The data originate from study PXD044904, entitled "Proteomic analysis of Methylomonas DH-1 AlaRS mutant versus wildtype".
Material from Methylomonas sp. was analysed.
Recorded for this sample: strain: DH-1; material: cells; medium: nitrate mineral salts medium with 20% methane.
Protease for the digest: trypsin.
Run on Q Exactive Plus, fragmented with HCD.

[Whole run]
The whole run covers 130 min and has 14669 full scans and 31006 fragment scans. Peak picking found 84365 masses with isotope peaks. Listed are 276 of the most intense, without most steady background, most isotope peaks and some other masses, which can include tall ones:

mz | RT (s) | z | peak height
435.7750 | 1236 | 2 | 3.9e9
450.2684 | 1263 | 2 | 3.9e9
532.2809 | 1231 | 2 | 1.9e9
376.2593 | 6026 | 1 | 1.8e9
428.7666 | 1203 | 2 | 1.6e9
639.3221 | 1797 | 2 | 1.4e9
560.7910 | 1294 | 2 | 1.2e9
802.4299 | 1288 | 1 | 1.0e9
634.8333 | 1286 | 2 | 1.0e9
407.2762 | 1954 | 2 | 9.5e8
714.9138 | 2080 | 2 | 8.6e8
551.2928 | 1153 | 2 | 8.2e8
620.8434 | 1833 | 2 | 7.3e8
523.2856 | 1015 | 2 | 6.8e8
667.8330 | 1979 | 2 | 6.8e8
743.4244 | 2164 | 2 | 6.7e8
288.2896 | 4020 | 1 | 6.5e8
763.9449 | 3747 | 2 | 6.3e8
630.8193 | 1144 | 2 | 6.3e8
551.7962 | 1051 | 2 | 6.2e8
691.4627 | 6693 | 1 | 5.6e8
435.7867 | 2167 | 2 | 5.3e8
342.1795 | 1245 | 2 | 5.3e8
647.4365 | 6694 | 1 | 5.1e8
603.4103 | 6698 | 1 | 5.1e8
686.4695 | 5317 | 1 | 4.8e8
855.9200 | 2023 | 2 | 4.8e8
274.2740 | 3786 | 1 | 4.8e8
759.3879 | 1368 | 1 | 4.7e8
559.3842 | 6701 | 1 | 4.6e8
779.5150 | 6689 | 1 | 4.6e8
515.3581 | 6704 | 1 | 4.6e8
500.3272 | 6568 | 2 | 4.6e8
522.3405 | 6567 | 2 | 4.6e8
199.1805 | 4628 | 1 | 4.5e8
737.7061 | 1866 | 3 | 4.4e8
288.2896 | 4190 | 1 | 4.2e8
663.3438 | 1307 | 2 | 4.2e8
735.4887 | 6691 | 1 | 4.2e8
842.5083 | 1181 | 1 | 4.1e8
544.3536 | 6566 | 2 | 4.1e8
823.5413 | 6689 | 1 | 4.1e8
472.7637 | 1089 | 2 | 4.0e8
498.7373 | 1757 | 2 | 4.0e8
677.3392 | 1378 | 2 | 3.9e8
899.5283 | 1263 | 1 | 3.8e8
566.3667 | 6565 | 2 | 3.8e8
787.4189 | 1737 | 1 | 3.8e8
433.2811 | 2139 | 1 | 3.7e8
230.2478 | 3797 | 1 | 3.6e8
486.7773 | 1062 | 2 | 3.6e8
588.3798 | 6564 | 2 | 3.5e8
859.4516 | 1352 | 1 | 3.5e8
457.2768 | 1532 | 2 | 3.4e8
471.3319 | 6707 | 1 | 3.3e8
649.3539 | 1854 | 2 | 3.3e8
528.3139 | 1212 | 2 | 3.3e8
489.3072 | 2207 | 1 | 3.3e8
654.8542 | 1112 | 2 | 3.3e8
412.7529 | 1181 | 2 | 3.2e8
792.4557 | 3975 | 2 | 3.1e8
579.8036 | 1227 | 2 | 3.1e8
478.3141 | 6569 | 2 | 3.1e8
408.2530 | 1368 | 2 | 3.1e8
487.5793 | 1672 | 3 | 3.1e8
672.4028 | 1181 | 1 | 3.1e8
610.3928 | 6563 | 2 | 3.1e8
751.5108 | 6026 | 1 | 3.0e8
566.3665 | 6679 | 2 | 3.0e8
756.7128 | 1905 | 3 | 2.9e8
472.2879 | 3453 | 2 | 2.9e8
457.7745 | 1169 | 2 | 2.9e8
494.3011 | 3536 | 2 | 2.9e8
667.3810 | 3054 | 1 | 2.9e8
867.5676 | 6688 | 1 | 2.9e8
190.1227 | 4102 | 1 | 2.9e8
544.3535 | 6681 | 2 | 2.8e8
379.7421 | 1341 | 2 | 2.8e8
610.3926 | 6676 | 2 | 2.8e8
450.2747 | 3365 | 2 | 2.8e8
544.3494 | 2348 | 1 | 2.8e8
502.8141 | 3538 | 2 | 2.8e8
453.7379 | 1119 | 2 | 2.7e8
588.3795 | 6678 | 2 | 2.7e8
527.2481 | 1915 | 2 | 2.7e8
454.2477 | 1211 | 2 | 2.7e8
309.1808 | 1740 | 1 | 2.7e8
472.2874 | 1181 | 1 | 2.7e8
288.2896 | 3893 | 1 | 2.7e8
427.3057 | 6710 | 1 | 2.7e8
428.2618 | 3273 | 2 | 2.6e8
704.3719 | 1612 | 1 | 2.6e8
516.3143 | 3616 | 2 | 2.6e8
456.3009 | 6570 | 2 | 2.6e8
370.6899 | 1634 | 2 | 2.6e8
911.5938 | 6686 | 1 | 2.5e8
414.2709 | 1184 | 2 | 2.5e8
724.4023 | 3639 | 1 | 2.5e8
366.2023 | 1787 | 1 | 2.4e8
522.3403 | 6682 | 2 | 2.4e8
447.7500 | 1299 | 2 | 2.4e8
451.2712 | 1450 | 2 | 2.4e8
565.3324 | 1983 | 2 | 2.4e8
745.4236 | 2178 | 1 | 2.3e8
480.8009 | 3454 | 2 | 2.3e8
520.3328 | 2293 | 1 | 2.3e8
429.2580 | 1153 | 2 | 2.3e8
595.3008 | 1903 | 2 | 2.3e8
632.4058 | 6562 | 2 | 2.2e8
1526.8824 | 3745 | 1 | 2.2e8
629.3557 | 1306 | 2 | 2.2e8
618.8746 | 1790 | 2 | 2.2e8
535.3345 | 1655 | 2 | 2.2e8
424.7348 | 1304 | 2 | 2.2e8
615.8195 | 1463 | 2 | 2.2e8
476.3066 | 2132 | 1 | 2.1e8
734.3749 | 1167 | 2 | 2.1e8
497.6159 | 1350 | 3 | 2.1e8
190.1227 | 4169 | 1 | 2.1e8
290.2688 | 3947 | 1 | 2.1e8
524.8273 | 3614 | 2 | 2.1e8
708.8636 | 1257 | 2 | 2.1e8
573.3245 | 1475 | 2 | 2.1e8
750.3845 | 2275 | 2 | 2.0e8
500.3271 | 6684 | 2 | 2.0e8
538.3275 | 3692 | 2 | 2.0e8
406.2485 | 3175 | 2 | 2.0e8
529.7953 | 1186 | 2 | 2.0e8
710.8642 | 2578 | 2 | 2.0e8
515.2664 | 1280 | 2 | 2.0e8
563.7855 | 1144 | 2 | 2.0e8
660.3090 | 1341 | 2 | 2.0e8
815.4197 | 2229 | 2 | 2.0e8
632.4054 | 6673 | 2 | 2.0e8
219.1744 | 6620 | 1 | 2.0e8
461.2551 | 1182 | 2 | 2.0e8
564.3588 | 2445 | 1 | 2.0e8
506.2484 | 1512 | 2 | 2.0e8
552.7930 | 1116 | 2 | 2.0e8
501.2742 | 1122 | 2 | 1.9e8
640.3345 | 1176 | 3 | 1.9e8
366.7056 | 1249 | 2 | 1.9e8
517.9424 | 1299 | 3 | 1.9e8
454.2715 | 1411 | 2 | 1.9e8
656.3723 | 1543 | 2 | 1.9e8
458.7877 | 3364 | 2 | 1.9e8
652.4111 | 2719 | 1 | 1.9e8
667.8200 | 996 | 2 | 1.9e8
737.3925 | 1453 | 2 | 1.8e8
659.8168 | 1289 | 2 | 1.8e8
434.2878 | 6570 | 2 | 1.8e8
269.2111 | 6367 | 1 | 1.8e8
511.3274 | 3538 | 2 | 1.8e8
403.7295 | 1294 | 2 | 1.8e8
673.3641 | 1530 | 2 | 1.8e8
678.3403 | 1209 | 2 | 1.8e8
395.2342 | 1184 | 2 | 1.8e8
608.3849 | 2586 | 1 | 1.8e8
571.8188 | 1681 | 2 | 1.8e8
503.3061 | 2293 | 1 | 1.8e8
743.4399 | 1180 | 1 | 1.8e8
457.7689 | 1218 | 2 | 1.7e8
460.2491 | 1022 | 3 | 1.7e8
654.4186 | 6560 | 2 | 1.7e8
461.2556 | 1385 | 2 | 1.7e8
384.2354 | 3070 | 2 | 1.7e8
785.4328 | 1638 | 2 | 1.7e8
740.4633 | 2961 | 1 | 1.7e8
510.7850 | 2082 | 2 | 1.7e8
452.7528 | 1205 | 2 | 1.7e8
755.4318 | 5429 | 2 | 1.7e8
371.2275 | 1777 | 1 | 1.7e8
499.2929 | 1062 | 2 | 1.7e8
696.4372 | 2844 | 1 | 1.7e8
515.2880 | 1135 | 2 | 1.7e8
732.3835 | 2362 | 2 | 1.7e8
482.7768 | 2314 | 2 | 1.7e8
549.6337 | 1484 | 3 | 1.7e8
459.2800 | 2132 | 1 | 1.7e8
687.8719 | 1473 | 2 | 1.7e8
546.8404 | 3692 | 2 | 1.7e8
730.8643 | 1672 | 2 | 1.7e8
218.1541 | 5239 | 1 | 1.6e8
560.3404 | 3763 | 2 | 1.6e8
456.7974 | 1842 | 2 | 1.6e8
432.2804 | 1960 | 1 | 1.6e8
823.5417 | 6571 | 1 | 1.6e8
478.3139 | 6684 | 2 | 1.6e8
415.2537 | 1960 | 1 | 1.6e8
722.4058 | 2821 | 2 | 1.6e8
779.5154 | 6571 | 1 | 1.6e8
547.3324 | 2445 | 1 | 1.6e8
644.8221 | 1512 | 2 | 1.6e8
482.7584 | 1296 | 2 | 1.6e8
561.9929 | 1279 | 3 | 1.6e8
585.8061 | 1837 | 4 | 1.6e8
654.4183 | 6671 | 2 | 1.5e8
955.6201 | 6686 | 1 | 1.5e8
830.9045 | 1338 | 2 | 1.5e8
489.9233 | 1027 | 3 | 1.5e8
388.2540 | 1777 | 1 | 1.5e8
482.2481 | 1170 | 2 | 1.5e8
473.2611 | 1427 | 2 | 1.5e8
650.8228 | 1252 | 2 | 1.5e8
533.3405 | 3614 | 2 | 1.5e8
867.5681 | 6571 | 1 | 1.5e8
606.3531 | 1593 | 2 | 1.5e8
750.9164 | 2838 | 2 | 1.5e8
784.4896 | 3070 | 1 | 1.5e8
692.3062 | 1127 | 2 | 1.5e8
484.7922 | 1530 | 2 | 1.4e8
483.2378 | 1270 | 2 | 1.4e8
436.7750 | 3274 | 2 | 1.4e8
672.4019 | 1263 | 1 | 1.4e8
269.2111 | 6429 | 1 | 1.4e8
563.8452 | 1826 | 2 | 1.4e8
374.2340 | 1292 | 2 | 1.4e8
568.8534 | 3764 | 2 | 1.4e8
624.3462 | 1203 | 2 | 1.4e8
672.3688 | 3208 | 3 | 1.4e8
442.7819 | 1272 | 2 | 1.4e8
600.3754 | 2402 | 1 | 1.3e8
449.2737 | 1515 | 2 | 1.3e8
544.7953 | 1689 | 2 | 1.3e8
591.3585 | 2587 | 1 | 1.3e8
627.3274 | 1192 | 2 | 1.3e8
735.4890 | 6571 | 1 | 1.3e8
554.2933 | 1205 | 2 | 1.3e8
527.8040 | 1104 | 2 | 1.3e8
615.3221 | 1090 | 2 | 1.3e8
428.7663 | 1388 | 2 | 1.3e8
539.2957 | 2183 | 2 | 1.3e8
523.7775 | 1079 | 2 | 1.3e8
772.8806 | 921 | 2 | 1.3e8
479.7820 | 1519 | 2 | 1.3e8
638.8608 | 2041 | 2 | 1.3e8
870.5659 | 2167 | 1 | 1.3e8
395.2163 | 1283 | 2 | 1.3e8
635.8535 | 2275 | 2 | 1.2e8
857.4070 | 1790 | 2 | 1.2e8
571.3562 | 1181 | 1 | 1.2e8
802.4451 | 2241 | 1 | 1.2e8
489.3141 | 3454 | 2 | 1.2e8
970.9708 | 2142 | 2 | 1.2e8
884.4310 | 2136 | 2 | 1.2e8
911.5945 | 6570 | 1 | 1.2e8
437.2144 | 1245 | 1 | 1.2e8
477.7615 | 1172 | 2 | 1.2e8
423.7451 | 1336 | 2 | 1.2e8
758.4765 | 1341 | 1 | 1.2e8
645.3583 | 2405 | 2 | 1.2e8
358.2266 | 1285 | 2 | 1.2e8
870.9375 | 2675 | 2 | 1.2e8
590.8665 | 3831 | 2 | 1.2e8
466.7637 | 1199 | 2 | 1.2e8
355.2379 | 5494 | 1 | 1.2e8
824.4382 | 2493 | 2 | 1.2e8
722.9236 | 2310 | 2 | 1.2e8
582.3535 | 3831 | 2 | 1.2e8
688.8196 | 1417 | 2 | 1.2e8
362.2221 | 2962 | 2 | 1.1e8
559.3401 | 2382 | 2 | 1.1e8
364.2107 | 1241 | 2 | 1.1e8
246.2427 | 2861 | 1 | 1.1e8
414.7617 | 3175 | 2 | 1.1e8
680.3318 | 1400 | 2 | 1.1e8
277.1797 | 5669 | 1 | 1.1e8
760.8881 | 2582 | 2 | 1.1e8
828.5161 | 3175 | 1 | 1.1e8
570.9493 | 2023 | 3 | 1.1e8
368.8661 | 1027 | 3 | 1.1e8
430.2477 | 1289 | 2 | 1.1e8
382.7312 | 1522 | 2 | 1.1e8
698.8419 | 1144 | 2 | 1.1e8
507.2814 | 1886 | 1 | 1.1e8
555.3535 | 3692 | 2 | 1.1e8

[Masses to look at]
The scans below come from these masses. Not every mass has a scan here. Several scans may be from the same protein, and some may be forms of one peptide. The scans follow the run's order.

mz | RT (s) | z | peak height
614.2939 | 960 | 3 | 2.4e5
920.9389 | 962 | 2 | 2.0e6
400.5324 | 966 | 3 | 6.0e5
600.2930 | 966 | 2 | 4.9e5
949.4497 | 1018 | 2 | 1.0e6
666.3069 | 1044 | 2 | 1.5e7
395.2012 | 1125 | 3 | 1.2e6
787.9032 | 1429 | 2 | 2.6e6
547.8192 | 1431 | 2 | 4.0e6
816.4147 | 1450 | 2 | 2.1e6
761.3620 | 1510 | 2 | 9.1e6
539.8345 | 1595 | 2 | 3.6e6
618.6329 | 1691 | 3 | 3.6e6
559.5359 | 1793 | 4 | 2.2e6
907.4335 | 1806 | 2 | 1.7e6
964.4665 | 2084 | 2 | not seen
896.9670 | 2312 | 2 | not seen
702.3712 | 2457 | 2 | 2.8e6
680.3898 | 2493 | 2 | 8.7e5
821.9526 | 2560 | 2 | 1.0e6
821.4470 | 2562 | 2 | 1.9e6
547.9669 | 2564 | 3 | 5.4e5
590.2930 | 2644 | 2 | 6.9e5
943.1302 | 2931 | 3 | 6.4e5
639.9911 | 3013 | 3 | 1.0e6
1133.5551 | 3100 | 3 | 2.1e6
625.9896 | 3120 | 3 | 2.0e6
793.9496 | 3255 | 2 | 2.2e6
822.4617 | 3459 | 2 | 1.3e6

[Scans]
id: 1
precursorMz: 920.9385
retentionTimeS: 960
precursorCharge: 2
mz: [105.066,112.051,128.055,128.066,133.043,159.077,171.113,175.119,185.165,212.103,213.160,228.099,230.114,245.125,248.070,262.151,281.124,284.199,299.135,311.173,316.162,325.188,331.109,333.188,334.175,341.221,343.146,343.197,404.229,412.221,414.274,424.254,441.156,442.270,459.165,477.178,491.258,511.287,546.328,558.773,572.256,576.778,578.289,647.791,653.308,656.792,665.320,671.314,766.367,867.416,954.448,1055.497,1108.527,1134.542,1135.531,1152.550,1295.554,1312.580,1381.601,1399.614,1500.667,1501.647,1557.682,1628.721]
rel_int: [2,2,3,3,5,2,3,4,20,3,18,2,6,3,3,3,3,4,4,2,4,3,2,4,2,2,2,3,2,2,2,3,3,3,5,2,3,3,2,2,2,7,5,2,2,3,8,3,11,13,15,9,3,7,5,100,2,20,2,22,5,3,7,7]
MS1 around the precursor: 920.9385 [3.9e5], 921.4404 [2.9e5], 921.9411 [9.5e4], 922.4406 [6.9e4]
Best hit: LVAGTSC[Carbamidomethyl]PTSTTSSSAASR
Estimated probability: 99%
What each peak is: 1152.550 [y12]; 1399.614 [y14]; 185.165 [a2]; 1312.580 [y13]; 213.160 [b2]; 954.448 [y10]; 867.416 [y9]; 766.367 [y8]; 1055.497 [y11]; 665.320 [y7]; 1134.542 [y12-H2O]; 1628.721 [y17]; 576.778 [y12++]; 1557.682 [y16]; 230.114 [internal AGT]; 1500.667 [y15]; 578.289 [y6]; 133.043 [immonium C(cam)]; 1135.531 [y12-NH3]; 175.119 [y1]; 333.188 [y3]; 284.199 [b3]; 316.162 [y3-NH3]; 656.792 [y13++]; 491.258 [y5]; 245.125 [y2-NH3]; 262.151 [y2]; 212.103 [internal AGT-H2O]; 248.070 [internal SC[Carbamidomethyl]]; 424.254 [b5-H2O]; 171.113 [internal VA]; 511.287 [b6-H2O]; 671.314 [b7-H2O]; 442.270 [b5]; 159.077 [internal GT]; 414.274 [a5]; 1295.554 [y13-NH3]; 404.229 [y4]; 647.791 [y13-H2O++]; 341.221 [b4]; 1381.601 [y14-H2O]

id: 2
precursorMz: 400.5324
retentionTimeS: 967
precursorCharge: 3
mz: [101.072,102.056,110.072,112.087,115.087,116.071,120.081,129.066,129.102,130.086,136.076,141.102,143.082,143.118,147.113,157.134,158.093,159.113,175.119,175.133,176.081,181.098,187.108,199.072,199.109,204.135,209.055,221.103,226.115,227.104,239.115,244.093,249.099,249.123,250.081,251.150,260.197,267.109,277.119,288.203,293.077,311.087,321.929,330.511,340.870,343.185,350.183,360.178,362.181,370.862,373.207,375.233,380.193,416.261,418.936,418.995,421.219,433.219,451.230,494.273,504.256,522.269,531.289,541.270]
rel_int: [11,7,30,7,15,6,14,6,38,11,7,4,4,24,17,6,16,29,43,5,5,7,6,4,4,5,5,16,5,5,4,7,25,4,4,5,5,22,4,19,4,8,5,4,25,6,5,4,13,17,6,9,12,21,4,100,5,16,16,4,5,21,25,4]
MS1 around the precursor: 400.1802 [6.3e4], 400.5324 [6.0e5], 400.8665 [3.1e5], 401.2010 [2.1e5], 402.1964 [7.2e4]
Best hit: EHLAAM[Oxidation]DQLR
Estimated probability: 99%
What each peak is: 175.119 [y1]; 110.072 [immonium H]; 531.289 [y4]; 249.099 [b2-H2O]; 267.109 [b2]; 522.269 [b5]; 416.261 [y3]; 288.203 [y2]; 158.093 [y1-NH3]; 451.230 [b4]; 433.219 [b4-H2O]; 362.181 [b3-H2O]; 380.193 [b3]; 101.072 [immonium Q]; 102.056 [a1]; 112.087 [immonium R-NH3]; 504.256 [b5-H2O]; 239.115 [a2]; 494.273 [a5]

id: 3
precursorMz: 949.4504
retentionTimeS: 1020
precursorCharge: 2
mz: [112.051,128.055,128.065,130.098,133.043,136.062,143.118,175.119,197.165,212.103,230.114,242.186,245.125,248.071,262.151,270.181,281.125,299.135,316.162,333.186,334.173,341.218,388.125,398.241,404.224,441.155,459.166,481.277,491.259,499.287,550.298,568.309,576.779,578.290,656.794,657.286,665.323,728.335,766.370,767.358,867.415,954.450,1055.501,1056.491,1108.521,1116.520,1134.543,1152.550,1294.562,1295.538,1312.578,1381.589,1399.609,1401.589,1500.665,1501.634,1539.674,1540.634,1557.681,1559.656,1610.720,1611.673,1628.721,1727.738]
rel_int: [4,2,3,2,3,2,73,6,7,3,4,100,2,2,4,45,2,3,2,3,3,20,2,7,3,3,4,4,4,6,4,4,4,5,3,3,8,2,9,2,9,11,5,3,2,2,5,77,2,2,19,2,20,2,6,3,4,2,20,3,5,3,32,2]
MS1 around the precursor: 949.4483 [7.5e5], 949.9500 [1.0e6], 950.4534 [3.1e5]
Compared with scan 1, the neutral mass is about 57.02 Da heavier. The peaks in common include scan 1's y12, y12++, y13, y13++, y14, y15, y16 and y17. Moved by the same mass: scan 1's b2 to 270.181, b3 to 341.218, b4 to 398.241, b5 to 499.287.
Best hit: [Carbamidomethyl]-LVAGTSC[Carbamidomethyl]PTSTTSSSAASR
Estimated probability: 60%
Close rivals: another sequence or form, 40%
What each peak is: 242.186 [a2]; 1152.550 [y12]; 143.118 [a1]; 270.181 [b2]; 1628.721 [y17]; 1557.681 [y16]; 1399.609 [y14]; 341.218 [b3]; 1312.578 [y13]; 954.450 [y10]; 867.415 [y9]; 766.370 [y8]; 665.323 [y7]; 398.241 [b4]; 175.119 [y1]; 1500.665 [y15]; 499.287 [b5]; 1134.543 [y12-H2O]; 1055.501 [y11]; 578.290 [y6]; 1610.720 [y17-H2O]; 481.277 [b5-H2O]; 262.151 [y2]; 568.309 [b6-H2O]; 576.779 [y12++]; 230.114 [internal AGT]; 491.259 [y5]; 1539.674 [y16-H2O]; 333.186 [y3]; 656.794 [y13++]; 404.224 [y4]; 212.103 [internal AGT-H2O]; 133.043 [immonium C(cam)]; 316.162 [y3-NH3]; 245.125 [y2-NH3]; 728.335 [b7-H2O]; 248.071 [internal SC[Carbamidomethyl]]; 1294.562 [y13-H2O]

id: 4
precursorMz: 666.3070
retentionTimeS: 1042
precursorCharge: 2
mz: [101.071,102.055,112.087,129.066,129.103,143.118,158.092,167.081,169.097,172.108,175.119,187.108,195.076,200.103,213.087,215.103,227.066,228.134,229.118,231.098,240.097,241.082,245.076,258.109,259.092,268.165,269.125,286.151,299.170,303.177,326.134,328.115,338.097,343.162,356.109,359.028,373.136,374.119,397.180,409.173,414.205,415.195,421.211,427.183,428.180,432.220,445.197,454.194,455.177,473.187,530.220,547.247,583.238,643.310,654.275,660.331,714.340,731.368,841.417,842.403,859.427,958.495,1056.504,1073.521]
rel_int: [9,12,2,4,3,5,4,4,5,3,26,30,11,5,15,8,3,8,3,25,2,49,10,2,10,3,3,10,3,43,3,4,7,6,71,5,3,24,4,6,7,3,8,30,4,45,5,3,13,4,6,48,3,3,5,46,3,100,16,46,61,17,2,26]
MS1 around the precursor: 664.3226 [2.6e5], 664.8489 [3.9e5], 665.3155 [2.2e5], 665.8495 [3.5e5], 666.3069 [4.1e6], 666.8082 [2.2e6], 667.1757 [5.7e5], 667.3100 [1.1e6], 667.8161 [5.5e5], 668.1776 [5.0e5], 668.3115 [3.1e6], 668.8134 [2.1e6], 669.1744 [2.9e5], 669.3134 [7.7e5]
Best hit: EEDVQAIDEQR
Estimated probability: 99%
What each peak is: 731.368 [y6]; 356.109 [b3-H2O]; 859.427 [y7]; 241.082 [b2-H2O]; 547.247 [y4]; 842.403 [y7-NH3]; 660.331 [y5]; 432.220 [y3]; 303.177 [y2]; 187.108 [internal DV-CO]; 175.119 [y1]; 1073.521 [y9]; 231.098 [a2]; 374.119 [b3]; 958.495 [y8]; 841.417 [y7-H2O]; 455.177 [b4-H2O]; 102.055 [a1]; 259.092 [b2]; 245.076 [internal ED]; 286.151 [y2-NH3]; 101.071 [immonium Q]; 421.211 [y7-H2O++]; 215.103 [internal DV]; 228.134 [internal VQ]; 530.220 [y4-NH3]; 343.162 [internal DVQ]; 200.103 [internal QA]; 654.275 [b6-H2O]; 158.092 [y1-NH3]; 473.187 [b4]; 714.340 [y6-NH3]; 229.118 [internal ID]; 299.170 [internal VQA]; 415.195 [y3-NH3]; 583.238 [b5-H2O]; 373.136 [internal DEQ]; 643.310 [y5-NH3]; 172.108 [internal QA-CO]; 227.066 [internal ED-H2O]; 240.097 [internal EQ-H2O]; 258.109 [internal EQ]; 112.087 [immonium R-NH3]; 1056.504 [y9-NH3]

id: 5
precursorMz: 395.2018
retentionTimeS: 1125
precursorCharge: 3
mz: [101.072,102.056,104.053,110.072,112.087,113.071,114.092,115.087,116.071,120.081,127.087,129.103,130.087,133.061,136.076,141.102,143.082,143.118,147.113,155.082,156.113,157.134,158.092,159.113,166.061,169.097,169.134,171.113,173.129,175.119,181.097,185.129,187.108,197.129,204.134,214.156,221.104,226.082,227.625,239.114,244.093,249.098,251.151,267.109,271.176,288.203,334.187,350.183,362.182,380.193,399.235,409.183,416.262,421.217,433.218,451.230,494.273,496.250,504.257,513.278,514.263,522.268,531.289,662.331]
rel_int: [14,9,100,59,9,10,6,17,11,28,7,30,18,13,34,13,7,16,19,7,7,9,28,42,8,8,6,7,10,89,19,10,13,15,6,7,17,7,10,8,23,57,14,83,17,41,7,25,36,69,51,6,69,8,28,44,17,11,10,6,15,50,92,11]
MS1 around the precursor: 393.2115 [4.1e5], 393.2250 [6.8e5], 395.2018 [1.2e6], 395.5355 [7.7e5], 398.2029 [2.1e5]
Against scan 2, this peptide measures about 15.99 Da lighter. Shared peaks include that scan's b2, b3, b4, b5, y1, y2, y3 and y4.
Best hit: EHLAAMDQLR
Estimated probability: 99%
What each peak is: 104.053 [immonium M]; 531.289 [y4]; 175.119 [y1]; 267.109 [b2]; 380.193 [b3]; 416.262 [y3]; 110.072 [immonium H]; 249.098 [b2-H2O]; 399.235 [y3-NH3]; 522.268 [b5]; 451.230 [b4]; 288.203 [y2]; 362.182 [b3-H2O]; 158.092 [y1-NH3]; 433.218 [b4-H2O]; 244.093 [internal DQ]; 115.087 [internal AA-CO]; 271.176 [y2-NH3]; 494.273 [a5]; 514.263 [y4-NH3]; 101.072 [immonium Q]; 251.151 [internal HL]; 662.331 [y5]; 185.129 [internal LA]; 504.257 [b5-H2O]; 157.134 [internal LA-CO]; 102.056 [a1]; 112.087 [immonium R-NH3]; 239.114 [a2]; 143.082 [internal AA]; 513.278 [y4-H2O]

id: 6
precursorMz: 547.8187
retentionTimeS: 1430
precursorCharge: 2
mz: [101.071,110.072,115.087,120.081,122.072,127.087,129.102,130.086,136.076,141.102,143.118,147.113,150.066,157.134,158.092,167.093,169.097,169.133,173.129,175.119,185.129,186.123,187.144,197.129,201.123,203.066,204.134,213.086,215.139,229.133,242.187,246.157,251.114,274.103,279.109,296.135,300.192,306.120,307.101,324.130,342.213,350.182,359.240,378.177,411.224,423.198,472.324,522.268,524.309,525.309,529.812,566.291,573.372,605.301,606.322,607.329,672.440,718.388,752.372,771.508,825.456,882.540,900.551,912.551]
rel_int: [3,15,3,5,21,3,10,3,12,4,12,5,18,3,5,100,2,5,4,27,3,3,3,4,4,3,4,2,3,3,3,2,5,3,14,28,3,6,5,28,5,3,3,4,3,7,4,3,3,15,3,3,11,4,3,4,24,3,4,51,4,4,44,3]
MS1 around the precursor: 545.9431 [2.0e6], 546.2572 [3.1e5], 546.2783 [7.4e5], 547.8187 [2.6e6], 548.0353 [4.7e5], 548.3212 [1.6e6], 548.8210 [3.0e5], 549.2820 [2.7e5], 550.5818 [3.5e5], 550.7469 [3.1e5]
Best hit: [Carbamidomethyl]-HEVVTILAR
Estimated probability: 65%
Close rivals: H[Carbamidomethyl]EVVTILAR, 25%
Too few site-determining ions to place the modification firmly.
What each peak is (best match): 167.093 [a1]; 771.508 [y7]; 900.551 [y8]; 296.135 [a2]; 324.130 [b2]; 175.119 [y1]; 672.440 [y6]; 110.072 [immonium H]; 573.372 [y5]; 423.198 [b3]; 306.120 [b2-H2O]; 158.092 [y1-NH3]; 342.213 [y3-NH3]; 605.301 [b5-H2O]; 882.540 [y8-H2O]; 197.129 [internal TI-H2O]; 201.123 [internal VT]; 173.129 [internal VT-CO]; 472.324 [y4]; 359.240 [y3]; 187.144 [internal TI-CO]; 300.192 [internal VVT]; 522.268 [b4]; 157.134 [internal LA-CO]; 718.388 [b6-H2O]; 215.139 [internal TI]; 185.129 [internal LA]; 246.157 [y2]

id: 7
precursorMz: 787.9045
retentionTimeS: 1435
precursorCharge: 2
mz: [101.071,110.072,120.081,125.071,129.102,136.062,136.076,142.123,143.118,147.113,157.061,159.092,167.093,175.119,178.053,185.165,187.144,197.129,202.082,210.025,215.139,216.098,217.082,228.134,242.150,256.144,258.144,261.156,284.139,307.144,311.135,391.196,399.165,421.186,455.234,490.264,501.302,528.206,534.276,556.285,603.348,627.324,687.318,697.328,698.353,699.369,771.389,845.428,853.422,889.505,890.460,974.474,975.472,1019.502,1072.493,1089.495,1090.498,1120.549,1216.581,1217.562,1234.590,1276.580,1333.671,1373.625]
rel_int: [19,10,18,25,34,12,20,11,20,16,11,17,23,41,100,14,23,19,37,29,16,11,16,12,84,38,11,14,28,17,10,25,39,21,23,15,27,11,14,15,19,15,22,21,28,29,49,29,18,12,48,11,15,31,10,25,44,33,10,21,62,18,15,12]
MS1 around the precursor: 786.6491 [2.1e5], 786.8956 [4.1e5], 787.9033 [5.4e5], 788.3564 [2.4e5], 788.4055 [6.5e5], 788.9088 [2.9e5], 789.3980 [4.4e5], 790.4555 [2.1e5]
Best hit: GAIVNTETGELVSER
Estimated probability: 99%
What each peak is: 242.150 [b3]; 1234.590 [y11]; 890.460 [y8]; 175.119 [y1]; 1120.549 [y10]; 1019.502 [y9]; 391.196 [y3]; 1217.562 [y11-NH3]; 603.348 [y5]; 101.071 [a2]; 1333.671 [y12]; 490.264 [y4]; 1216.581 [y11-H2O]

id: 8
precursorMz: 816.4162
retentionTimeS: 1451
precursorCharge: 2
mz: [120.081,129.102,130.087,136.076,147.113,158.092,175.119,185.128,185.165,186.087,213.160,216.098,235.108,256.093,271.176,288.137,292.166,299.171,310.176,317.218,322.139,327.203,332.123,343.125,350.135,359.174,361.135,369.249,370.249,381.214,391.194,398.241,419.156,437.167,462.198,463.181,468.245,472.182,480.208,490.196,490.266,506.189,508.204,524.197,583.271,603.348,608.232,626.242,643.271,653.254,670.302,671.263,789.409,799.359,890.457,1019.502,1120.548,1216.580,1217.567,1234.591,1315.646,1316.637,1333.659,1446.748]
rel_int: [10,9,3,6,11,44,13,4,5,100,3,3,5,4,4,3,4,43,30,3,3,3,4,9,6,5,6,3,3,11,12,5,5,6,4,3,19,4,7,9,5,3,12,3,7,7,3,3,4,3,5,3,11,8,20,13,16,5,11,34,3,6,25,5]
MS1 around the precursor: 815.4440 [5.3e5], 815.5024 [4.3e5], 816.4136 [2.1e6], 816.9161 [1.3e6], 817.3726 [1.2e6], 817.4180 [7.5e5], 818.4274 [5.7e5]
Compared with scan 7, this peptide measures about 57.02 Da heavier. Recurring here: that scan's y3, y4, y5, y8, y9, y10, y11 and y12. Moved by the same mass: that scan's b3 to 299.171.
Best hit: [Carbamidomethyl]-GAIVNTETGELVSER
Estimated probability: 70%
Close rivals: another sequence or form, 30%
What each peak is: 186.087 [b2]; 158.092 [a2]; 299.171 [b3]; 1234.591 [y11]; 1333.659 [y12]; 890.457 [y8]; 1120.548 [y10]; 1019.502 [y9]; 175.119 [y1]; 391.194 [y3]; 1217.567 [y11-NH3]; 789.409 [y7]; 603.348 [y5]; 1316.637 [y12-NH3]; 185.165 [internal IV-CO]; 398.241 [b4]; 490.266 [y4]; 1446.748 [y13]; 1216.580 [y11-H2O]; 271.176 [a3]; 185.128 [internal AI]; 213.160 [internal IV]; 216.098 [internal NT]; 1315.646 [y12-H2O]; 327.203 [internal IVN]

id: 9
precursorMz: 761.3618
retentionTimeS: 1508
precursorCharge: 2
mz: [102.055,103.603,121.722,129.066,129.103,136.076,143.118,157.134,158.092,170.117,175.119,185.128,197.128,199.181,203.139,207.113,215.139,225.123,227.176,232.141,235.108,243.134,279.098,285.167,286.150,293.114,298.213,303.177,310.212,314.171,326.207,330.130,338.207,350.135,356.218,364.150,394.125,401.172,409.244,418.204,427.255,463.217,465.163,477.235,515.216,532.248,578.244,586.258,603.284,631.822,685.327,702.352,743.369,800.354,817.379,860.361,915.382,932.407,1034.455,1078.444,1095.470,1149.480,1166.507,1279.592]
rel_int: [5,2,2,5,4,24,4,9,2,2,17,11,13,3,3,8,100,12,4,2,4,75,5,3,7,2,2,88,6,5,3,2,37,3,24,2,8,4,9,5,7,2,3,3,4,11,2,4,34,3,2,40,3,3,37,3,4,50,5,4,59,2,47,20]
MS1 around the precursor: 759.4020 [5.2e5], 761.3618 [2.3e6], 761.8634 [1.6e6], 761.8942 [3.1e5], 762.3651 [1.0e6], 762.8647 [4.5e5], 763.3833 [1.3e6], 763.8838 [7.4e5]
Best hit: EILAYDDVANDQR
Estimated probability: 99%
What each peak is: 215.139 [a2]; 303.177 [y2]; 243.134 [b2]; 1095.470 [y9]; 932.407 [y8]; 1166.507 [y10]; 702.352 [y6]; 338.207 [b3-H2O]; 817.379 [y7]; 603.284 [y5]; 136.076 [immonium Y]; 356.218 [b3]; 1279.592 [y11]; 175.119 [y1]; 225.123 [b2-H2O]; 532.248 [y4]; 185.128 [internal LA]; 157.134 [internal LA-CO]; 409.244 [b4-H2O]; 394.125 [internal YDD]; 207.113 [internal AY-CO]; 286.150 [y2-NH3]; 427.255 [b4]; 102.055 [a1]; 418.204 [y3]; 279.098 [internal YD]; 1078.444 [y9-NH3]; 515.216 [y4-NH3]; 235.108 [internal AY]; 586.258 [y5-NH3]; 915.382 [y8-NH3]; 227.176 [internal IL]; 800.354 [y7-NH3]; 465.163 [internal AYDD]; 350.135 [internal AYD]; 285.167 [y2-H2O]; 199.181 [internal IL-CO]; 158.092 [y1-NH3]; 298.213 [internal ILA]; 330.130 [internal DDV]; 1149.480 [y10-NH3]; 685.327 [y6-NH3]; 463.217 [internal LAYD]

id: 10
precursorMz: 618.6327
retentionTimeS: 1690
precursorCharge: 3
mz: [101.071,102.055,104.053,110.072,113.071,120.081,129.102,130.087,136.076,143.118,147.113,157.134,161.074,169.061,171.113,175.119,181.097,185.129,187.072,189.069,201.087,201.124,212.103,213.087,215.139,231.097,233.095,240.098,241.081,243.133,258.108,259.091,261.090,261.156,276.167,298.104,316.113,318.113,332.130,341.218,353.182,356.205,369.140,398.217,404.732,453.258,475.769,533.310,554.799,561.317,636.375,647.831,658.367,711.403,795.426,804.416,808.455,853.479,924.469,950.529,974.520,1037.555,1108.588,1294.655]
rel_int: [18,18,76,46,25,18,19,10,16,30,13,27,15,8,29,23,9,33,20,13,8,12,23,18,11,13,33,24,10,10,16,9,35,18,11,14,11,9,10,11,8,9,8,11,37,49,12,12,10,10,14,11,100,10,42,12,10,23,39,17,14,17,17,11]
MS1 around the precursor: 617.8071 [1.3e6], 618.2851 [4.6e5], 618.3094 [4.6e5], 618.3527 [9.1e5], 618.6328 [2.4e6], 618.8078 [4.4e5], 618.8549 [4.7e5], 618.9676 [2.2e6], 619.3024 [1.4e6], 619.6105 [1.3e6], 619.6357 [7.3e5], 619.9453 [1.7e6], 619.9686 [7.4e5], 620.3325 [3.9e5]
Best hit: LGMEEGEAIEHPWVTR
Estimated probability: 99%
What each peak is: 658.367 [y5]; 104.053 [immonium M]; 110.072 [immonium H]; 795.426 [y6]; 924.469 [y7]; 143.118 [a2]; 171.113 [b2]; 240.098 [internal GEA-H2O]; 175.119 [y1]; 102.055 [immonium E]; 1108.588 [y9]; 1037.555 [y8]; 258.108 [internal GEA]; 298.104 [internal EEG-H2O]; 1294.655 [y11]; 647.831 [y11++]; 398.217 [y6++]; 316.113 [internal EEG]; 276.167 [y2]; 561.317 [y4]; 554.799 [y9++]; 318.113 [internal GME]

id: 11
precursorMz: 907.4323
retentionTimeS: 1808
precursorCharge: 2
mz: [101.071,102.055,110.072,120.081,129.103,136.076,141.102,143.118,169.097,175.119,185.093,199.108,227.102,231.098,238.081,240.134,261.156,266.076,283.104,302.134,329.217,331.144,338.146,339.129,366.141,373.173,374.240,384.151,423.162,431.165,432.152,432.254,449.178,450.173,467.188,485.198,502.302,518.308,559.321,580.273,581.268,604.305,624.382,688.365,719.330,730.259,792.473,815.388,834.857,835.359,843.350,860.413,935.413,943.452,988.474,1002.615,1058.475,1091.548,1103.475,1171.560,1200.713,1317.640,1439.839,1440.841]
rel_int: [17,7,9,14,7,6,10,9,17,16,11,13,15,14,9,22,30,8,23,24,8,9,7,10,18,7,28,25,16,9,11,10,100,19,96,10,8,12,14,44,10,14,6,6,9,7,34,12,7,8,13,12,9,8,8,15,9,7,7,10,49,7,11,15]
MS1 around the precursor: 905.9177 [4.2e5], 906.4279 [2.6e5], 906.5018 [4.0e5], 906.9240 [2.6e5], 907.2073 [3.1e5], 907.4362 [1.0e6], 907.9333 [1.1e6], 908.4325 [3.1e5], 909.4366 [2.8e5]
Best hit: QAAPEPETGSAEQPFVR
Estimated probability: 45%
Close rivals: another sequence or form, 55%
What each peak is: 101.071 [a1]; 175.119 [y1]; 120.081 [immonium F]; 518.308 [y4]; 102.055 [immonium E]; 1091.548 [y10]; 1317.640 [y12]

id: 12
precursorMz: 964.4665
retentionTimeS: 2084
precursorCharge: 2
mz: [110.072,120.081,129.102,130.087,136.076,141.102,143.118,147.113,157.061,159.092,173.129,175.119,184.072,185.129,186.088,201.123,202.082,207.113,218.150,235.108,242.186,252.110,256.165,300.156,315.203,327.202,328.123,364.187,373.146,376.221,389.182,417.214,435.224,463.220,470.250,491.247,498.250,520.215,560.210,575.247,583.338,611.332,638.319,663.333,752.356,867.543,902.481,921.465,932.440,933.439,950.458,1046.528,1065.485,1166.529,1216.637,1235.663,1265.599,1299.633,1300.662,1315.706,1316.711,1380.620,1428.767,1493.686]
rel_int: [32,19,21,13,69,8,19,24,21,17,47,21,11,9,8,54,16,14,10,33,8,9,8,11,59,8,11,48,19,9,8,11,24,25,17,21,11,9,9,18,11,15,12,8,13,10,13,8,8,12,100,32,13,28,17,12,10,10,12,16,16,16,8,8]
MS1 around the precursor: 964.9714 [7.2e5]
Best hit: TVYALDVTDPTNFDQTK
Estimated probability: 99%
What each peak is: 950.458 [y8]; 136.076 [immonium Y]; 201.123 [b2]; 364.187 [b3]; 173.129 [a2]; 235.108 [internal YA]; 1166.529 [y10]; 463.220 [internal YALD]; 147.113 [y1]; 435.224 [b4]; 491.247 [y4]; 129.102 [y1-H2O]; 120.081 [immonium F]; 575.247 [internal PTNFD]; 1380.620 [y12]; 207.113 [internal YA-CO]; 130.087 [y1-NH3]; 1065.485 [y9]; 752.356 [y6]; 933.439 [y8-NH3]; 638.319 [y5]; 417.214 [b4-H2O]; 300.156 [internal ALD]; 1265.599 [y11]; 185.129 [internal AL]; 376.221 [y3]; 663.333 [b6]; 932.440 [y8-H2O]

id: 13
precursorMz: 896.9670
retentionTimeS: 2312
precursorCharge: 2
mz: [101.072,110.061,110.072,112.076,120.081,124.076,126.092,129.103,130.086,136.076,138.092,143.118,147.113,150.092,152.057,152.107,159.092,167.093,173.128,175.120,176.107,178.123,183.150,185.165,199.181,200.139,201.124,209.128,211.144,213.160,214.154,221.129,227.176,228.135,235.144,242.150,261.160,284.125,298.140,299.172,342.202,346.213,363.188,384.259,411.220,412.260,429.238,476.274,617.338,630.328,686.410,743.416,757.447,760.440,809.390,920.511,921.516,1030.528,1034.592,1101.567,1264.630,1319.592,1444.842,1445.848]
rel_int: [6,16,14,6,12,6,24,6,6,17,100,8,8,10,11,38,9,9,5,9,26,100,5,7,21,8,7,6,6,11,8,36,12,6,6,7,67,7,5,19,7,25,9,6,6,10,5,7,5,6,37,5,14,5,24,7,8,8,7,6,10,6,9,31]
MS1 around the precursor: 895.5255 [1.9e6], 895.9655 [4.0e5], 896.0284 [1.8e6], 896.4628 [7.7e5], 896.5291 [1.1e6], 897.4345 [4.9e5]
Best hit: IIDSVYAGDLQGNLWK with an M+1 precursor
Estimated probability: 90%
What each peak is: 199.181 [a2]; 136.076 [immonium Y]; 227.176 [b2]; 1264.630 [y11]; 159.092 [immonium W]; 147.113 [y1]; 1030.528 [y9]; 342.202 [b3]; 130.086 [y1-NH3]; 101.072 [immonium Q]; 129.103 [y1-H2O]; 411.220 [b4-H2O]; 1101.567 [y10]; 617.338 [y5]; 429.238 [b4]

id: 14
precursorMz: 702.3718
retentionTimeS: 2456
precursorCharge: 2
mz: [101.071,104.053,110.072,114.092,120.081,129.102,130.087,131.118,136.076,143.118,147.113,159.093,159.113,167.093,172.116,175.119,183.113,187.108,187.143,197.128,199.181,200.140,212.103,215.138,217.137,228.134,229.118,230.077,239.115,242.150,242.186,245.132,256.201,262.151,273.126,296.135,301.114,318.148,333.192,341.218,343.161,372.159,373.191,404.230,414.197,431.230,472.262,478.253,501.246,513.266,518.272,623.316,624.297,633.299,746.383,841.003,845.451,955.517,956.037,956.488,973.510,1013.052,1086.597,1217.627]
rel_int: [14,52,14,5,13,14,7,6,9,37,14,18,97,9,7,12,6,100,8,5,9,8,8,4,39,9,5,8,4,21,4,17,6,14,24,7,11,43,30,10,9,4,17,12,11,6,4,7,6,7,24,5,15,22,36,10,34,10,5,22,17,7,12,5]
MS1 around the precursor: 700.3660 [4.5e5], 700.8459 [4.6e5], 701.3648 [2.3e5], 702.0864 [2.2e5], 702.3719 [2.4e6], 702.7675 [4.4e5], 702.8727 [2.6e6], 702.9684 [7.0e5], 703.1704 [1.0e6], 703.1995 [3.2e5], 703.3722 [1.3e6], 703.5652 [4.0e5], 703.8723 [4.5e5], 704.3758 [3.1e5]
Best hit: SVMLQVLDNAWK
Estimated probability: 99%
What each peak is: 187.108 [b2]; 159.113 [a2]; 104.053 [immonium M]; 318.148 [b3]; 217.137 [internal ML-CO]; 746.383 [y6]; 845.451 [y7]; 333.192 [y2]; 518.272 [y4]; 956.488 [y8-NH3]; 633.299 [y5]; 242.150 [internal LQ]; 159.093 [immonium W]; 373.191 [internal MLQ]; 245.132 [internal ML]; 973.510 [y8]; 129.102 [y1-H2O]; 147.113 [y1]; 101.071 [immonium Q]; 1086.597 [y9]; 404.230 [y3]; 414.197 [internal LDNA]; 301.114 [internal DNA]; 341.218 [internal LQV]; 343.161 [internal LDN]; 228.134 [internal QV]; 230.077 [internal DN]; 200.140 [internal QV-CO]; 130.087 [y1-NH3]; 478.253 [y8-H2O++]; 431.230 [b4]; 501.246 [y4-NH3]; 229.118 [internal LD]; 1217.627 [y10]; 472.262 [internal VMLQ]

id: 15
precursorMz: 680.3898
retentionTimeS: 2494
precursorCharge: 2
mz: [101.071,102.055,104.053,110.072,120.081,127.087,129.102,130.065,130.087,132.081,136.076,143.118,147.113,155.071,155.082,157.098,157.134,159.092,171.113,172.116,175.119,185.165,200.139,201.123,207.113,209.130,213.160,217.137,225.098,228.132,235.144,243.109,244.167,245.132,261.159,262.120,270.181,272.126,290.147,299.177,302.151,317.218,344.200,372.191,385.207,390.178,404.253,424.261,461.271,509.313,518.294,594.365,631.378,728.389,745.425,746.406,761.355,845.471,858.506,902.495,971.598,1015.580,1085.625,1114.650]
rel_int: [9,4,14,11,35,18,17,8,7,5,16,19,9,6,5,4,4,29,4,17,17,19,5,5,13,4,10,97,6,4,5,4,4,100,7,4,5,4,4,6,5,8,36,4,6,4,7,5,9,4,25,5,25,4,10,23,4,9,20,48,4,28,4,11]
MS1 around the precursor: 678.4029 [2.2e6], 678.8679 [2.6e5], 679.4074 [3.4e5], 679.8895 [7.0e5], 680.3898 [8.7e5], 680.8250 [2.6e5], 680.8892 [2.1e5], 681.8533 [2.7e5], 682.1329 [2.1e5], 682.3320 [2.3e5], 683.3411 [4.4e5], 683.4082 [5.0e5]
Best hit: MLVLGVDIGGSGIK with an M+1 precursor
Estimated probability: 99%
What each peak is: 245.132 [b2]; 217.137 [a2]; 902.495 [y10]; 344.200 [b3]; 1015.580 [y11]; 518.294 [y6]; 631.378 [y7]; 746.406 [y8]; 143.118 [internal LG-CO]; 185.165 [internal LV-CO]; 129.102 [y1-H2O]; 104.053 [immonium M]; 1114.650 [y12]; 213.160 [internal LV]; 147.113 [y1]; 461.271 [y5]; 845.471 [y9]; 317.218 [y3]; 404.253 [y4]; 130.087 [y1-NH3]; 385.207 [internal LGVD]; 270.181 [internal VLG]; 272.126 [internal GVD]; 157.098 [internal GV]; 171.113 [internal LG]

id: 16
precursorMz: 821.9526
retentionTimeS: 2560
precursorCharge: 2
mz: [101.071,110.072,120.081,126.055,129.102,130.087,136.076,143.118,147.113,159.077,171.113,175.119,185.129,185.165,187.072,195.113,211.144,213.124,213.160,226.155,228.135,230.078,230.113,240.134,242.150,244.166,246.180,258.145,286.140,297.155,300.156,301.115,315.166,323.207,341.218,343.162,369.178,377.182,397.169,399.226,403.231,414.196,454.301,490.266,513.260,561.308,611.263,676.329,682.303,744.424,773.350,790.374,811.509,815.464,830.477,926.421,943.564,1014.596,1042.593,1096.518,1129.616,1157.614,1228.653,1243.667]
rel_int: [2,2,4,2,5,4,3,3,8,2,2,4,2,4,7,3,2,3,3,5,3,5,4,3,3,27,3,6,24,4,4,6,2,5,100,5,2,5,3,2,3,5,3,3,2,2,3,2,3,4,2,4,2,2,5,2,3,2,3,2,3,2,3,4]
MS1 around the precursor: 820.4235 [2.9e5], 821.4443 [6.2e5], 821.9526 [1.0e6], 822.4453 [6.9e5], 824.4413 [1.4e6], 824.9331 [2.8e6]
Best hit: ADVLNDAITQFIPPK with an M+1 precursor
Estimated probability: 90%
What each peak is: 341.218 [y3]; 244.166 [y2]; 286.140 [b3]; 147.113 [y1]; 187.072 [b2]; 258.145 [a3]; 301.115 [internal NDA]; 377.182 [internal TQF]; 830.477 [y7]; 129.102 [y1-H2O]; 230.078 [internal ND]; 343.162 [internal LND]; 226.155 [y2-H2O]; 323.207 [y3-H2O]; 414.196 [internal LNDA]; 120.081 [immonium F]; 185.165 [internal VL-CO]; 130.087 [y1-NH3]; 300.156 [internal DAI]; 1243.667 [y11]; 230.113 [internal TQ]; 943.564 [y8]; 228.135 [internal LN]; 213.160 [internal VL]; 454.301 [y4]; 490.266 [internal ITQF]; 611.263 [b6-NH3]; 195.113 [internal PP]; 1129.616 [y10]; 682.303 [b7-NH3]; 1014.596 [y9]; 399.226 [b4]; 211.144 [internal IP]; 101.071 [immonium Q]; 159.077 [a2]; 185.129 [internal AI]

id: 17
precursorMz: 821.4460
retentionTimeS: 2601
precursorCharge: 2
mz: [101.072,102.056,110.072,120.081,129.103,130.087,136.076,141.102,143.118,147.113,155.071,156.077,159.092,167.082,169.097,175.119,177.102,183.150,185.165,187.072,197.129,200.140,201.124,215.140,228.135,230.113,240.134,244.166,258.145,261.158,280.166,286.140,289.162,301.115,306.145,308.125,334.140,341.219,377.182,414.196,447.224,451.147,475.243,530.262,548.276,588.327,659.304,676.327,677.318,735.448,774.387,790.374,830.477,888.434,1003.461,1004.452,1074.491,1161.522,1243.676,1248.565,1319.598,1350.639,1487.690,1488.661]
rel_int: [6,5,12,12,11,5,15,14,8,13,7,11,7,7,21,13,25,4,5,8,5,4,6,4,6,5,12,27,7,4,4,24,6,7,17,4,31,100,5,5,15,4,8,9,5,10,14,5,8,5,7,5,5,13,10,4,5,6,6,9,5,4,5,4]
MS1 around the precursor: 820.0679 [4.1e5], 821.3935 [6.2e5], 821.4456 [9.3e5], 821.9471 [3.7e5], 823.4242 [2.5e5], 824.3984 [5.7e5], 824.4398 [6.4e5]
Best hit: ADVLNDAITQFIPPK
Estimated probability: 99%
What each peak is: 341.219 [y3]; 244.166 [y2]; 286.140 [b3]; 147.113 [y1]; 120.081 [immonium F]; 129.103 [y1-H2O]; 187.072 [b2]; 301.115 [internal NDA]; 258.145 [a3]; 101.072 [immonium Q]; 1243.676 [y11]; 830.477 [y7]; 377.182 [internal TQF]; 414.196 [internal LNDA]; 130.087 [y1-NH3]

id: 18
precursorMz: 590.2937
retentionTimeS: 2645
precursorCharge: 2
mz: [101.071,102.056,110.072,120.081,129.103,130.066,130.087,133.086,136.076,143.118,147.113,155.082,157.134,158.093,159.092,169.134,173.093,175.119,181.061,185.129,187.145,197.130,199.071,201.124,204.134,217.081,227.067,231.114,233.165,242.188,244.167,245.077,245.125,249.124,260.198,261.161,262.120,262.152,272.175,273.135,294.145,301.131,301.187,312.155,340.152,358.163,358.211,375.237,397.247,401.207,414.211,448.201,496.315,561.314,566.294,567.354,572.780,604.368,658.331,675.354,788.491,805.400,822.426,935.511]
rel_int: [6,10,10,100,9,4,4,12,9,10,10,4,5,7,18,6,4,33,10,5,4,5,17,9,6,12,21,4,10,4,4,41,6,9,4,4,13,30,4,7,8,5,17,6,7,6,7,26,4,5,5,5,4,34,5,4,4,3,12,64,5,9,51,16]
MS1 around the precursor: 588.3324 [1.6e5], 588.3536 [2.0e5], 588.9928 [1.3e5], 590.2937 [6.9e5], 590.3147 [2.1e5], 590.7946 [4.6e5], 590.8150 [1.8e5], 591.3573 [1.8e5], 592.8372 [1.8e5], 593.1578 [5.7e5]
Best hit: EDLFNWLSR
Estimated probability: 99%
What each peak is: 120.081 [immonium F]; 675.354 [y5]; 822.426 [y6]; 245.077 [b2]; 561.314 [y4]; 175.119 [y1]; 262.152 [y2]; 375.237 [y3]; 227.067 [b2-H2O]; 159.092 [immonium W]; 935.511 [y7]; 262.120 [internal FN]; 658.331 [y5-NH3]; 217.081 [a2]; 233.165 [internal LF-CO]; 102.056 [a1]; 201.124 [internal LS]; 805.400 [y6-NH3]; 273.135 [internal NW-CO]; 340.152 [b3-H2O]; 158.093 [y1-NH3]; 358.211 [y3-NH3]; 358.163 [b3]; 245.125 [y2-NH3]; 301.131 [internal NW]; 414.211 [internal NWL]; 448.201 [internal FNW]; 261.161 [internal LF]

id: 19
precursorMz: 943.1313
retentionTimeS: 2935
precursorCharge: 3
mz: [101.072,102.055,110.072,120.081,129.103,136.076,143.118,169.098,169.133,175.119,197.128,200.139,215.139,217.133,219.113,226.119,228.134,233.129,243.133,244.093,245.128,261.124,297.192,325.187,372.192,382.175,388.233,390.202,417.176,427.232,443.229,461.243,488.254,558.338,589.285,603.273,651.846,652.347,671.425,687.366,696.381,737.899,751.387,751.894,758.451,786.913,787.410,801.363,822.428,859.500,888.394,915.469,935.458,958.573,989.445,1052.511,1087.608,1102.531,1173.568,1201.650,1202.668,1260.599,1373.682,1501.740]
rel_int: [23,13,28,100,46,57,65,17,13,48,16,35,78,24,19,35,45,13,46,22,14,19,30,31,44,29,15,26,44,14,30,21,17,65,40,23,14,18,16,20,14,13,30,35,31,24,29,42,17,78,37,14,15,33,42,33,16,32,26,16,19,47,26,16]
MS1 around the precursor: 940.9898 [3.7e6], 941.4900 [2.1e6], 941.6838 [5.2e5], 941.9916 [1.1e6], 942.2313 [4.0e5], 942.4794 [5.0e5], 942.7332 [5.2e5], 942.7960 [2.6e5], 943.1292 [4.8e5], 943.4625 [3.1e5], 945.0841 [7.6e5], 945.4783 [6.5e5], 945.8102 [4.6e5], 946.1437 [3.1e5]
Best hit: EIFAYVPAGVYDQLSALTSPDYNHR with an M+1 precursor
Estimated probability: 99%
What each peak is: 120.081 [immonium F]; 215.139 [a2]; 136.076 [immonium Y]; 175.119 [y1]; 1260.599 [y11]; 243.133 [b2]; 228.134 [internal AGV]; 372.192 [b3-H2O]; 801.363 [y6]; 989.445 [y8]; 589.285 [y4]; 888.394 [y7]; 226.119 [internal PAG]; 1052.511 [y19++]; 1102.531 [y9]; 325.187 [internal VPAG]; 443.229 [b4-H2O]; 382.175 [internal FAY]; 110.072 [immonium H]; 390.202 [b3]; 1173.568 [y10]; 1373.682 [y12]; 101.072 [immonium Q]; 244.093 [internal DQ]; 461.243 [b4]; 219.113 [internal FA]; 169.098 [internal PA]; 488.254 [internal PAGVY]; 1501.740 [y13]; 197.128 [internal VP]; 169.133 [internal VP-CO]; 102.055 [a1]

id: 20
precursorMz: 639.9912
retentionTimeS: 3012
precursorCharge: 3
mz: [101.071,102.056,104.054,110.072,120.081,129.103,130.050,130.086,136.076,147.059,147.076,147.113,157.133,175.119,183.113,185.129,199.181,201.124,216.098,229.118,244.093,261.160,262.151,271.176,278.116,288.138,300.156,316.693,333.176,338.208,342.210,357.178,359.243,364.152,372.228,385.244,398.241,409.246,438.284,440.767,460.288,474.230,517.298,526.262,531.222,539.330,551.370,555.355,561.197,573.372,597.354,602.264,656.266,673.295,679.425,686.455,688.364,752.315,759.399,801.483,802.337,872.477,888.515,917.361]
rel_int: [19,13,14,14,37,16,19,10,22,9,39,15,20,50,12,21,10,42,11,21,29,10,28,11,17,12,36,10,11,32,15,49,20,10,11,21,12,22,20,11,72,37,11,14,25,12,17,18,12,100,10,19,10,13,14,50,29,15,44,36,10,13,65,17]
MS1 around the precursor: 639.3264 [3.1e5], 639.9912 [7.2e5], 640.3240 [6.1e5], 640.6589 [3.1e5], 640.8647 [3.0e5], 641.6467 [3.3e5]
Best hit: unknown

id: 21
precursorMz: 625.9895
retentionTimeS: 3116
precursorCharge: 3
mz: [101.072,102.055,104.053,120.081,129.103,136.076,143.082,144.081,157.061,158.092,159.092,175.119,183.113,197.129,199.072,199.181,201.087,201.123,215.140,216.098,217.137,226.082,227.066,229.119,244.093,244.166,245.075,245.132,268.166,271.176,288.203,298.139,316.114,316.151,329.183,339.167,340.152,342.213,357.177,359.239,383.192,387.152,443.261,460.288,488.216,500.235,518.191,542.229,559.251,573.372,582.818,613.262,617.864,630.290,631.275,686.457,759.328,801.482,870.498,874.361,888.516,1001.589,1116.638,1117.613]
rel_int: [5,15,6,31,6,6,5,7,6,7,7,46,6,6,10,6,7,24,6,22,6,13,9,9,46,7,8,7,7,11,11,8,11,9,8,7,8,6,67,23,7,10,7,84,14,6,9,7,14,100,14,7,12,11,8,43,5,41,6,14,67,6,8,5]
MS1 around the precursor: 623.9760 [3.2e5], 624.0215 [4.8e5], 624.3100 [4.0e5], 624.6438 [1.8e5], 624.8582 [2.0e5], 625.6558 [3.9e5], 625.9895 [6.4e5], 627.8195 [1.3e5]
Best hit: NELMAAEDISDIITAIR with an M+1 precursor
Estimated probability: 99%
What each peak is: 573.372 [y5]; 460.288 [y4]; 888.516 [y8]; 357.177 [b3]; 244.093 [b2]; 175.119 [y1]; 686.457 [y6]; 801.482 [y7]; 201.123 [internal IS]; 359.239 [y3]; 216.098 [a2]; 102.055 [immonium E]; 874.361 [b8]; 488.216 [b4]; 559.251 [b5]; 226.082 [b2-H2O]; 316.114 [internal AED]; 271.176 [y2-NH3]; 630.290 [b6]; 288.203 [y2]; 387.152 [internal AAED]; 316.151 [internal DIS]; 227.066 [b2-NH3]; 229.119 [internal DI]; 329.183 [a3]; 340.152 [b3-NH3]; 298.139 [internal DIS-H2O]; 245.075 [internal ED]; 201.087 [internal AE]; 613.262 [b6-NH3]; 542.229 [b5-NH3]; 443.261 [y4-NH3]; 339.167 [b3-H2O]; 158.092 [y1-NH3]; 245.132 [internal LM]; 870.498 [y8-H2O]; 342.213 [y3-NH3]; 217.137 [internal LM-CO]; 1001.589 [y9]; 215.140 [internal IT]; 183.113 [internal IS-H2O]; 197.129 [internal IT-H2O]; 104.053 [immonium M]; 143.082 [internal AA]; 759.328 [b7]

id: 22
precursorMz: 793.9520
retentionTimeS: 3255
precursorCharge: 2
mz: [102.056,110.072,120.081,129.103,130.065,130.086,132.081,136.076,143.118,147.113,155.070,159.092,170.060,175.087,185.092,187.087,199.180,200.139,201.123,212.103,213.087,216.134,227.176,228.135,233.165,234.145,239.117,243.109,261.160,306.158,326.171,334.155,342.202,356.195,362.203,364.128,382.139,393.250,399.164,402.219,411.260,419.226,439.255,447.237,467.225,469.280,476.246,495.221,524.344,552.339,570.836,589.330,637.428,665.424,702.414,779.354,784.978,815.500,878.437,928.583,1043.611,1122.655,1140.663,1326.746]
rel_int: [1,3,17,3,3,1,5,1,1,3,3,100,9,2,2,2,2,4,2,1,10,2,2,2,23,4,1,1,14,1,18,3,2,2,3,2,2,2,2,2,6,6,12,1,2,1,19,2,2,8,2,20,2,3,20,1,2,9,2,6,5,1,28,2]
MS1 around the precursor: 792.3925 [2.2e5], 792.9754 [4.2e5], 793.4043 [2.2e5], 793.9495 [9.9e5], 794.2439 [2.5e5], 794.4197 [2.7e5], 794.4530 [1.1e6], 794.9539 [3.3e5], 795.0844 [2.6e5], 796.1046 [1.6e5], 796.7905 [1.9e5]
Best hit: LFWPDLIILGGGASK
Estimated probability: 95%
Close rivals: LFWPDLILLGGGASK, 5%
Mass alone cannot separate the I and L versions.
What each peak is (best match): 159.092 [immonium W]; 1140.663 [y12]; 233.165 [a2]; 589.330 [y7]; 702.414 [y8]; 476.246 [y6]; 326.171 [internal PDL]; 120.081 [immonium F]; 261.160 [b2]; 439.255 [internal PDLI]; 213.087 [internal PD]; 815.500 [y9]; 552.339 [internal PDLII]; 928.583 [y10]; 419.226 [y5]; 1043.611 [y11]; 234.145 [y2]; 147.113 [y1]; 129.103 [y1-H2O]; 362.203 [y4]; 334.155 [internal FW]; 665.424 [internal PDLIIL]; 570.836 [y12++]; 227.176 [internal LI]; 1326.746 [y13]; 185.092 [internal PD-CO]; 399.164 [internal WPD]; 199.180 [internal LI-CO]; 342.202 [internal DLI]; 216.134 [y2-H2O]; 228.135 [internal LGG]; 306.158 [internal FW-CO]; 243.109 [internal GGGA]; 130.086 [y1-NH3]; 447.237 [b3]; 1122.655 [y12-H2O]

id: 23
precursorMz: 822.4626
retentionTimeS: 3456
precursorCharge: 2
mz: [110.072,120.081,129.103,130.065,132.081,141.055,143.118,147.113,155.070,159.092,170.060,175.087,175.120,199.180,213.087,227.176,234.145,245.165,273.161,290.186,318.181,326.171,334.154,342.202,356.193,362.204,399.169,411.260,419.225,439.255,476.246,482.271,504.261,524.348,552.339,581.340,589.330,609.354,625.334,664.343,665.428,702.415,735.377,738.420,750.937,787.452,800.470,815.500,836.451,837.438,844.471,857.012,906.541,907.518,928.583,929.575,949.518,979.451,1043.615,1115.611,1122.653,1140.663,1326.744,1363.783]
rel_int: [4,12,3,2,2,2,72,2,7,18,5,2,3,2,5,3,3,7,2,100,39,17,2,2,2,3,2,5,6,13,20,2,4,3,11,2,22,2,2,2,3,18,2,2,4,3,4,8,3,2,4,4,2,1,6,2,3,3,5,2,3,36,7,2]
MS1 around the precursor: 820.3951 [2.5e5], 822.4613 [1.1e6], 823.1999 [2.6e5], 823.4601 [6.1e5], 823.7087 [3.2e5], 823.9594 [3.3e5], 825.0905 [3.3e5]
Against scan 22, the neutral mass is about 57.02 Da heavier. Recurring here: that scan's y6, y7, y8, y9, y10, y11, y12 and y13. Shifted by that mass: scan 22's b2 to 318.181, b3 to 504.261.
Best hit: [Carbamidomethyl]-LFWPDLIILGGGASK
Estimated probability: 75%
Close rivals: another sequence or form, 25%
What each peak is: 290.186 [a2]; 143.118 [a1]; 318.181 [b2]; 1140.663 [y12]; 589.330 [y7]; 476.246 [y6]; 159.092 [immonium W]; 702.415 [y8]; 326.171 [internal PDL]; 439.255 [internal PDLI]; 120.081 [immonium F]; 552.339 [internal PDLII]; 815.500 [y9]; 1326.744 [y13]; 928.583 [y10]; 419.225 [y5]; 213.087 [internal PD]; 1043.615 [y11]; 504.261 [b3]; 234.145 [y2]; 665.428 [internal PDLIIL]; 362.204 [y4]; 1122.653 [y12-H2O]; 227.176 [internal LI]; 129.103 [y1-H2O]; 334.154 [internal FW]; 399.169 [internal WPD]; 342.202 [internal DLI]; 199.180 [internal LI-CO]; 147.113 [y1]

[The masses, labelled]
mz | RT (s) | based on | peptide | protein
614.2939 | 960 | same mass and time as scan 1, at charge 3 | LVAGTSC[Carbamidomethyl]PTSTTSSSAASR | PilY1 beta-propeller domain-containing protein (A0AA91I4Z6)
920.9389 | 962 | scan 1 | LVAGTSC[Carbamidomethyl]PTSTTSSSAASR | PilY1 beta-propeller domain-containing protein (A0AA91I4Z6)
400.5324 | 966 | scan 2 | EHLAAM[Oxidation]DQLR | secA
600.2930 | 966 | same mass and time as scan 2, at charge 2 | EHLAAM[Oxidation]DQLR | secA
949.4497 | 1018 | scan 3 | [Carbamidomethyl]-LVAGTSC[Carbamidomethyl]PTSTTSSSAASR (uncertain) | PilY1 beta-propeller domain-containing protein (A0AA91I4Z6), if the peptide is right
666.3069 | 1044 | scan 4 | EEDVQAIDEQR | secA
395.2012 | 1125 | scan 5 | EHLAAMDQLR | secA
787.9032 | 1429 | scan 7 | GAIVNTETGELVSER | Polyphosphate glucokinase (A0A177N1Q1)
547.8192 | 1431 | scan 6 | [Carbamidomethyl]-HEVVTILAR (site uncertain) | secA
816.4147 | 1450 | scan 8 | [Carbamidomethyl]-GAIVNTETGELVSER (uncertain) | Polyphosphate glucokinase (A0A177N1Q1), if the peptide is right
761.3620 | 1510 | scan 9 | EILAYDDVANDQR | secA
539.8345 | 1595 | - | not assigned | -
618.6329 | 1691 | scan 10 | LGMEEGEAIEHPWVTR | secA
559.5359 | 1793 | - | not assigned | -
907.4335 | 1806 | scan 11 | QAAPEPETGSAEQPFVR (only a guess) | secA, if the peptide is right
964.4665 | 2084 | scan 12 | TVYALDVTDPTNFDQTK | PilY1 beta-propeller domain-containing protein (A0AA91I4Z6)
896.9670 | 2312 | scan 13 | IIDSVYAGDLQGNLWK with an M+1 precursor | PilY1 beta-propeller domain-containing protein (A0AA91I4Z6)
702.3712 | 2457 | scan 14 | SVMLQVLDNAWK | secA
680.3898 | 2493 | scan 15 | MLVLGVDIGGSGIK with an M+1 precursor | Polyphosphate glucokinase (A0A177N1Q1)
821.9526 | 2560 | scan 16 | ADVLNDAITQFIPPK with an M+1 precursor | secA
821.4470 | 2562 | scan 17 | ADVLNDAITQFIPPK | secA
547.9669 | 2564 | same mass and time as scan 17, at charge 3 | ADVLNDAITQFIPPK | secA
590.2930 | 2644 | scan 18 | EDLFNWLSR | PilY1 beta-propeller domain-containing protein (A0AA91I4Z6)
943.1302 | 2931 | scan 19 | EIFAYVPAGVYDQLSALTSPDYNHR with an M+1 precursor | PilY1 beta-propeller domain-containing protein (A0AA91I4Z6)
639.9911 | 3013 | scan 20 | not assigned | -
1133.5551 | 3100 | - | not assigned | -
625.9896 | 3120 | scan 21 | NELMAAEDISDIITAIR with an M+1 precursor | secA
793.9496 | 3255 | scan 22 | LFWPDLIILGGGASK | Polyphosphate glucokinase (A0A177N1Q1)
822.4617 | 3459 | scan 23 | [Carbamidomethyl]-LFWPDLIILGGGASK (uncertain) | Polyphosphate glucokinase (A0A177N1Q1), if the peptide is right

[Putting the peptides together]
- Scans 1, 12, 13, 18 and 19: 5 peptides of PilY1 beta-propeller domain-containing protein (A1356_13980, A0AA91I4Z6, Methylomonas koyamae). These scans cover residues 349-357, 547-565, 814-838, 870-886 and 981-996 of its 1261 residues. Scan 3 may belong here too.
- Scans 2, 4, 5, 6, 9, 10, 14, 16, 17 and 21: 8 peptides of Protein translocase subunit SecA (secA, A0A177NKW1, Methylomonas koyamae). These scans cover residues 613-628, 647-659, 667-698, 768-789, 823-831 and 837-847 of its 914 residues. Scan 11 may belong here too.
- Scans 7, 15 and 22: 3 peptides of Polyphosphate glucokinase (A1507_20820, A0A177N1Q1, Methylomonas koyamae). These scans cover residues 1-29 and 195-209 of its 246 residues. Scans 8 and 23 may belong here too.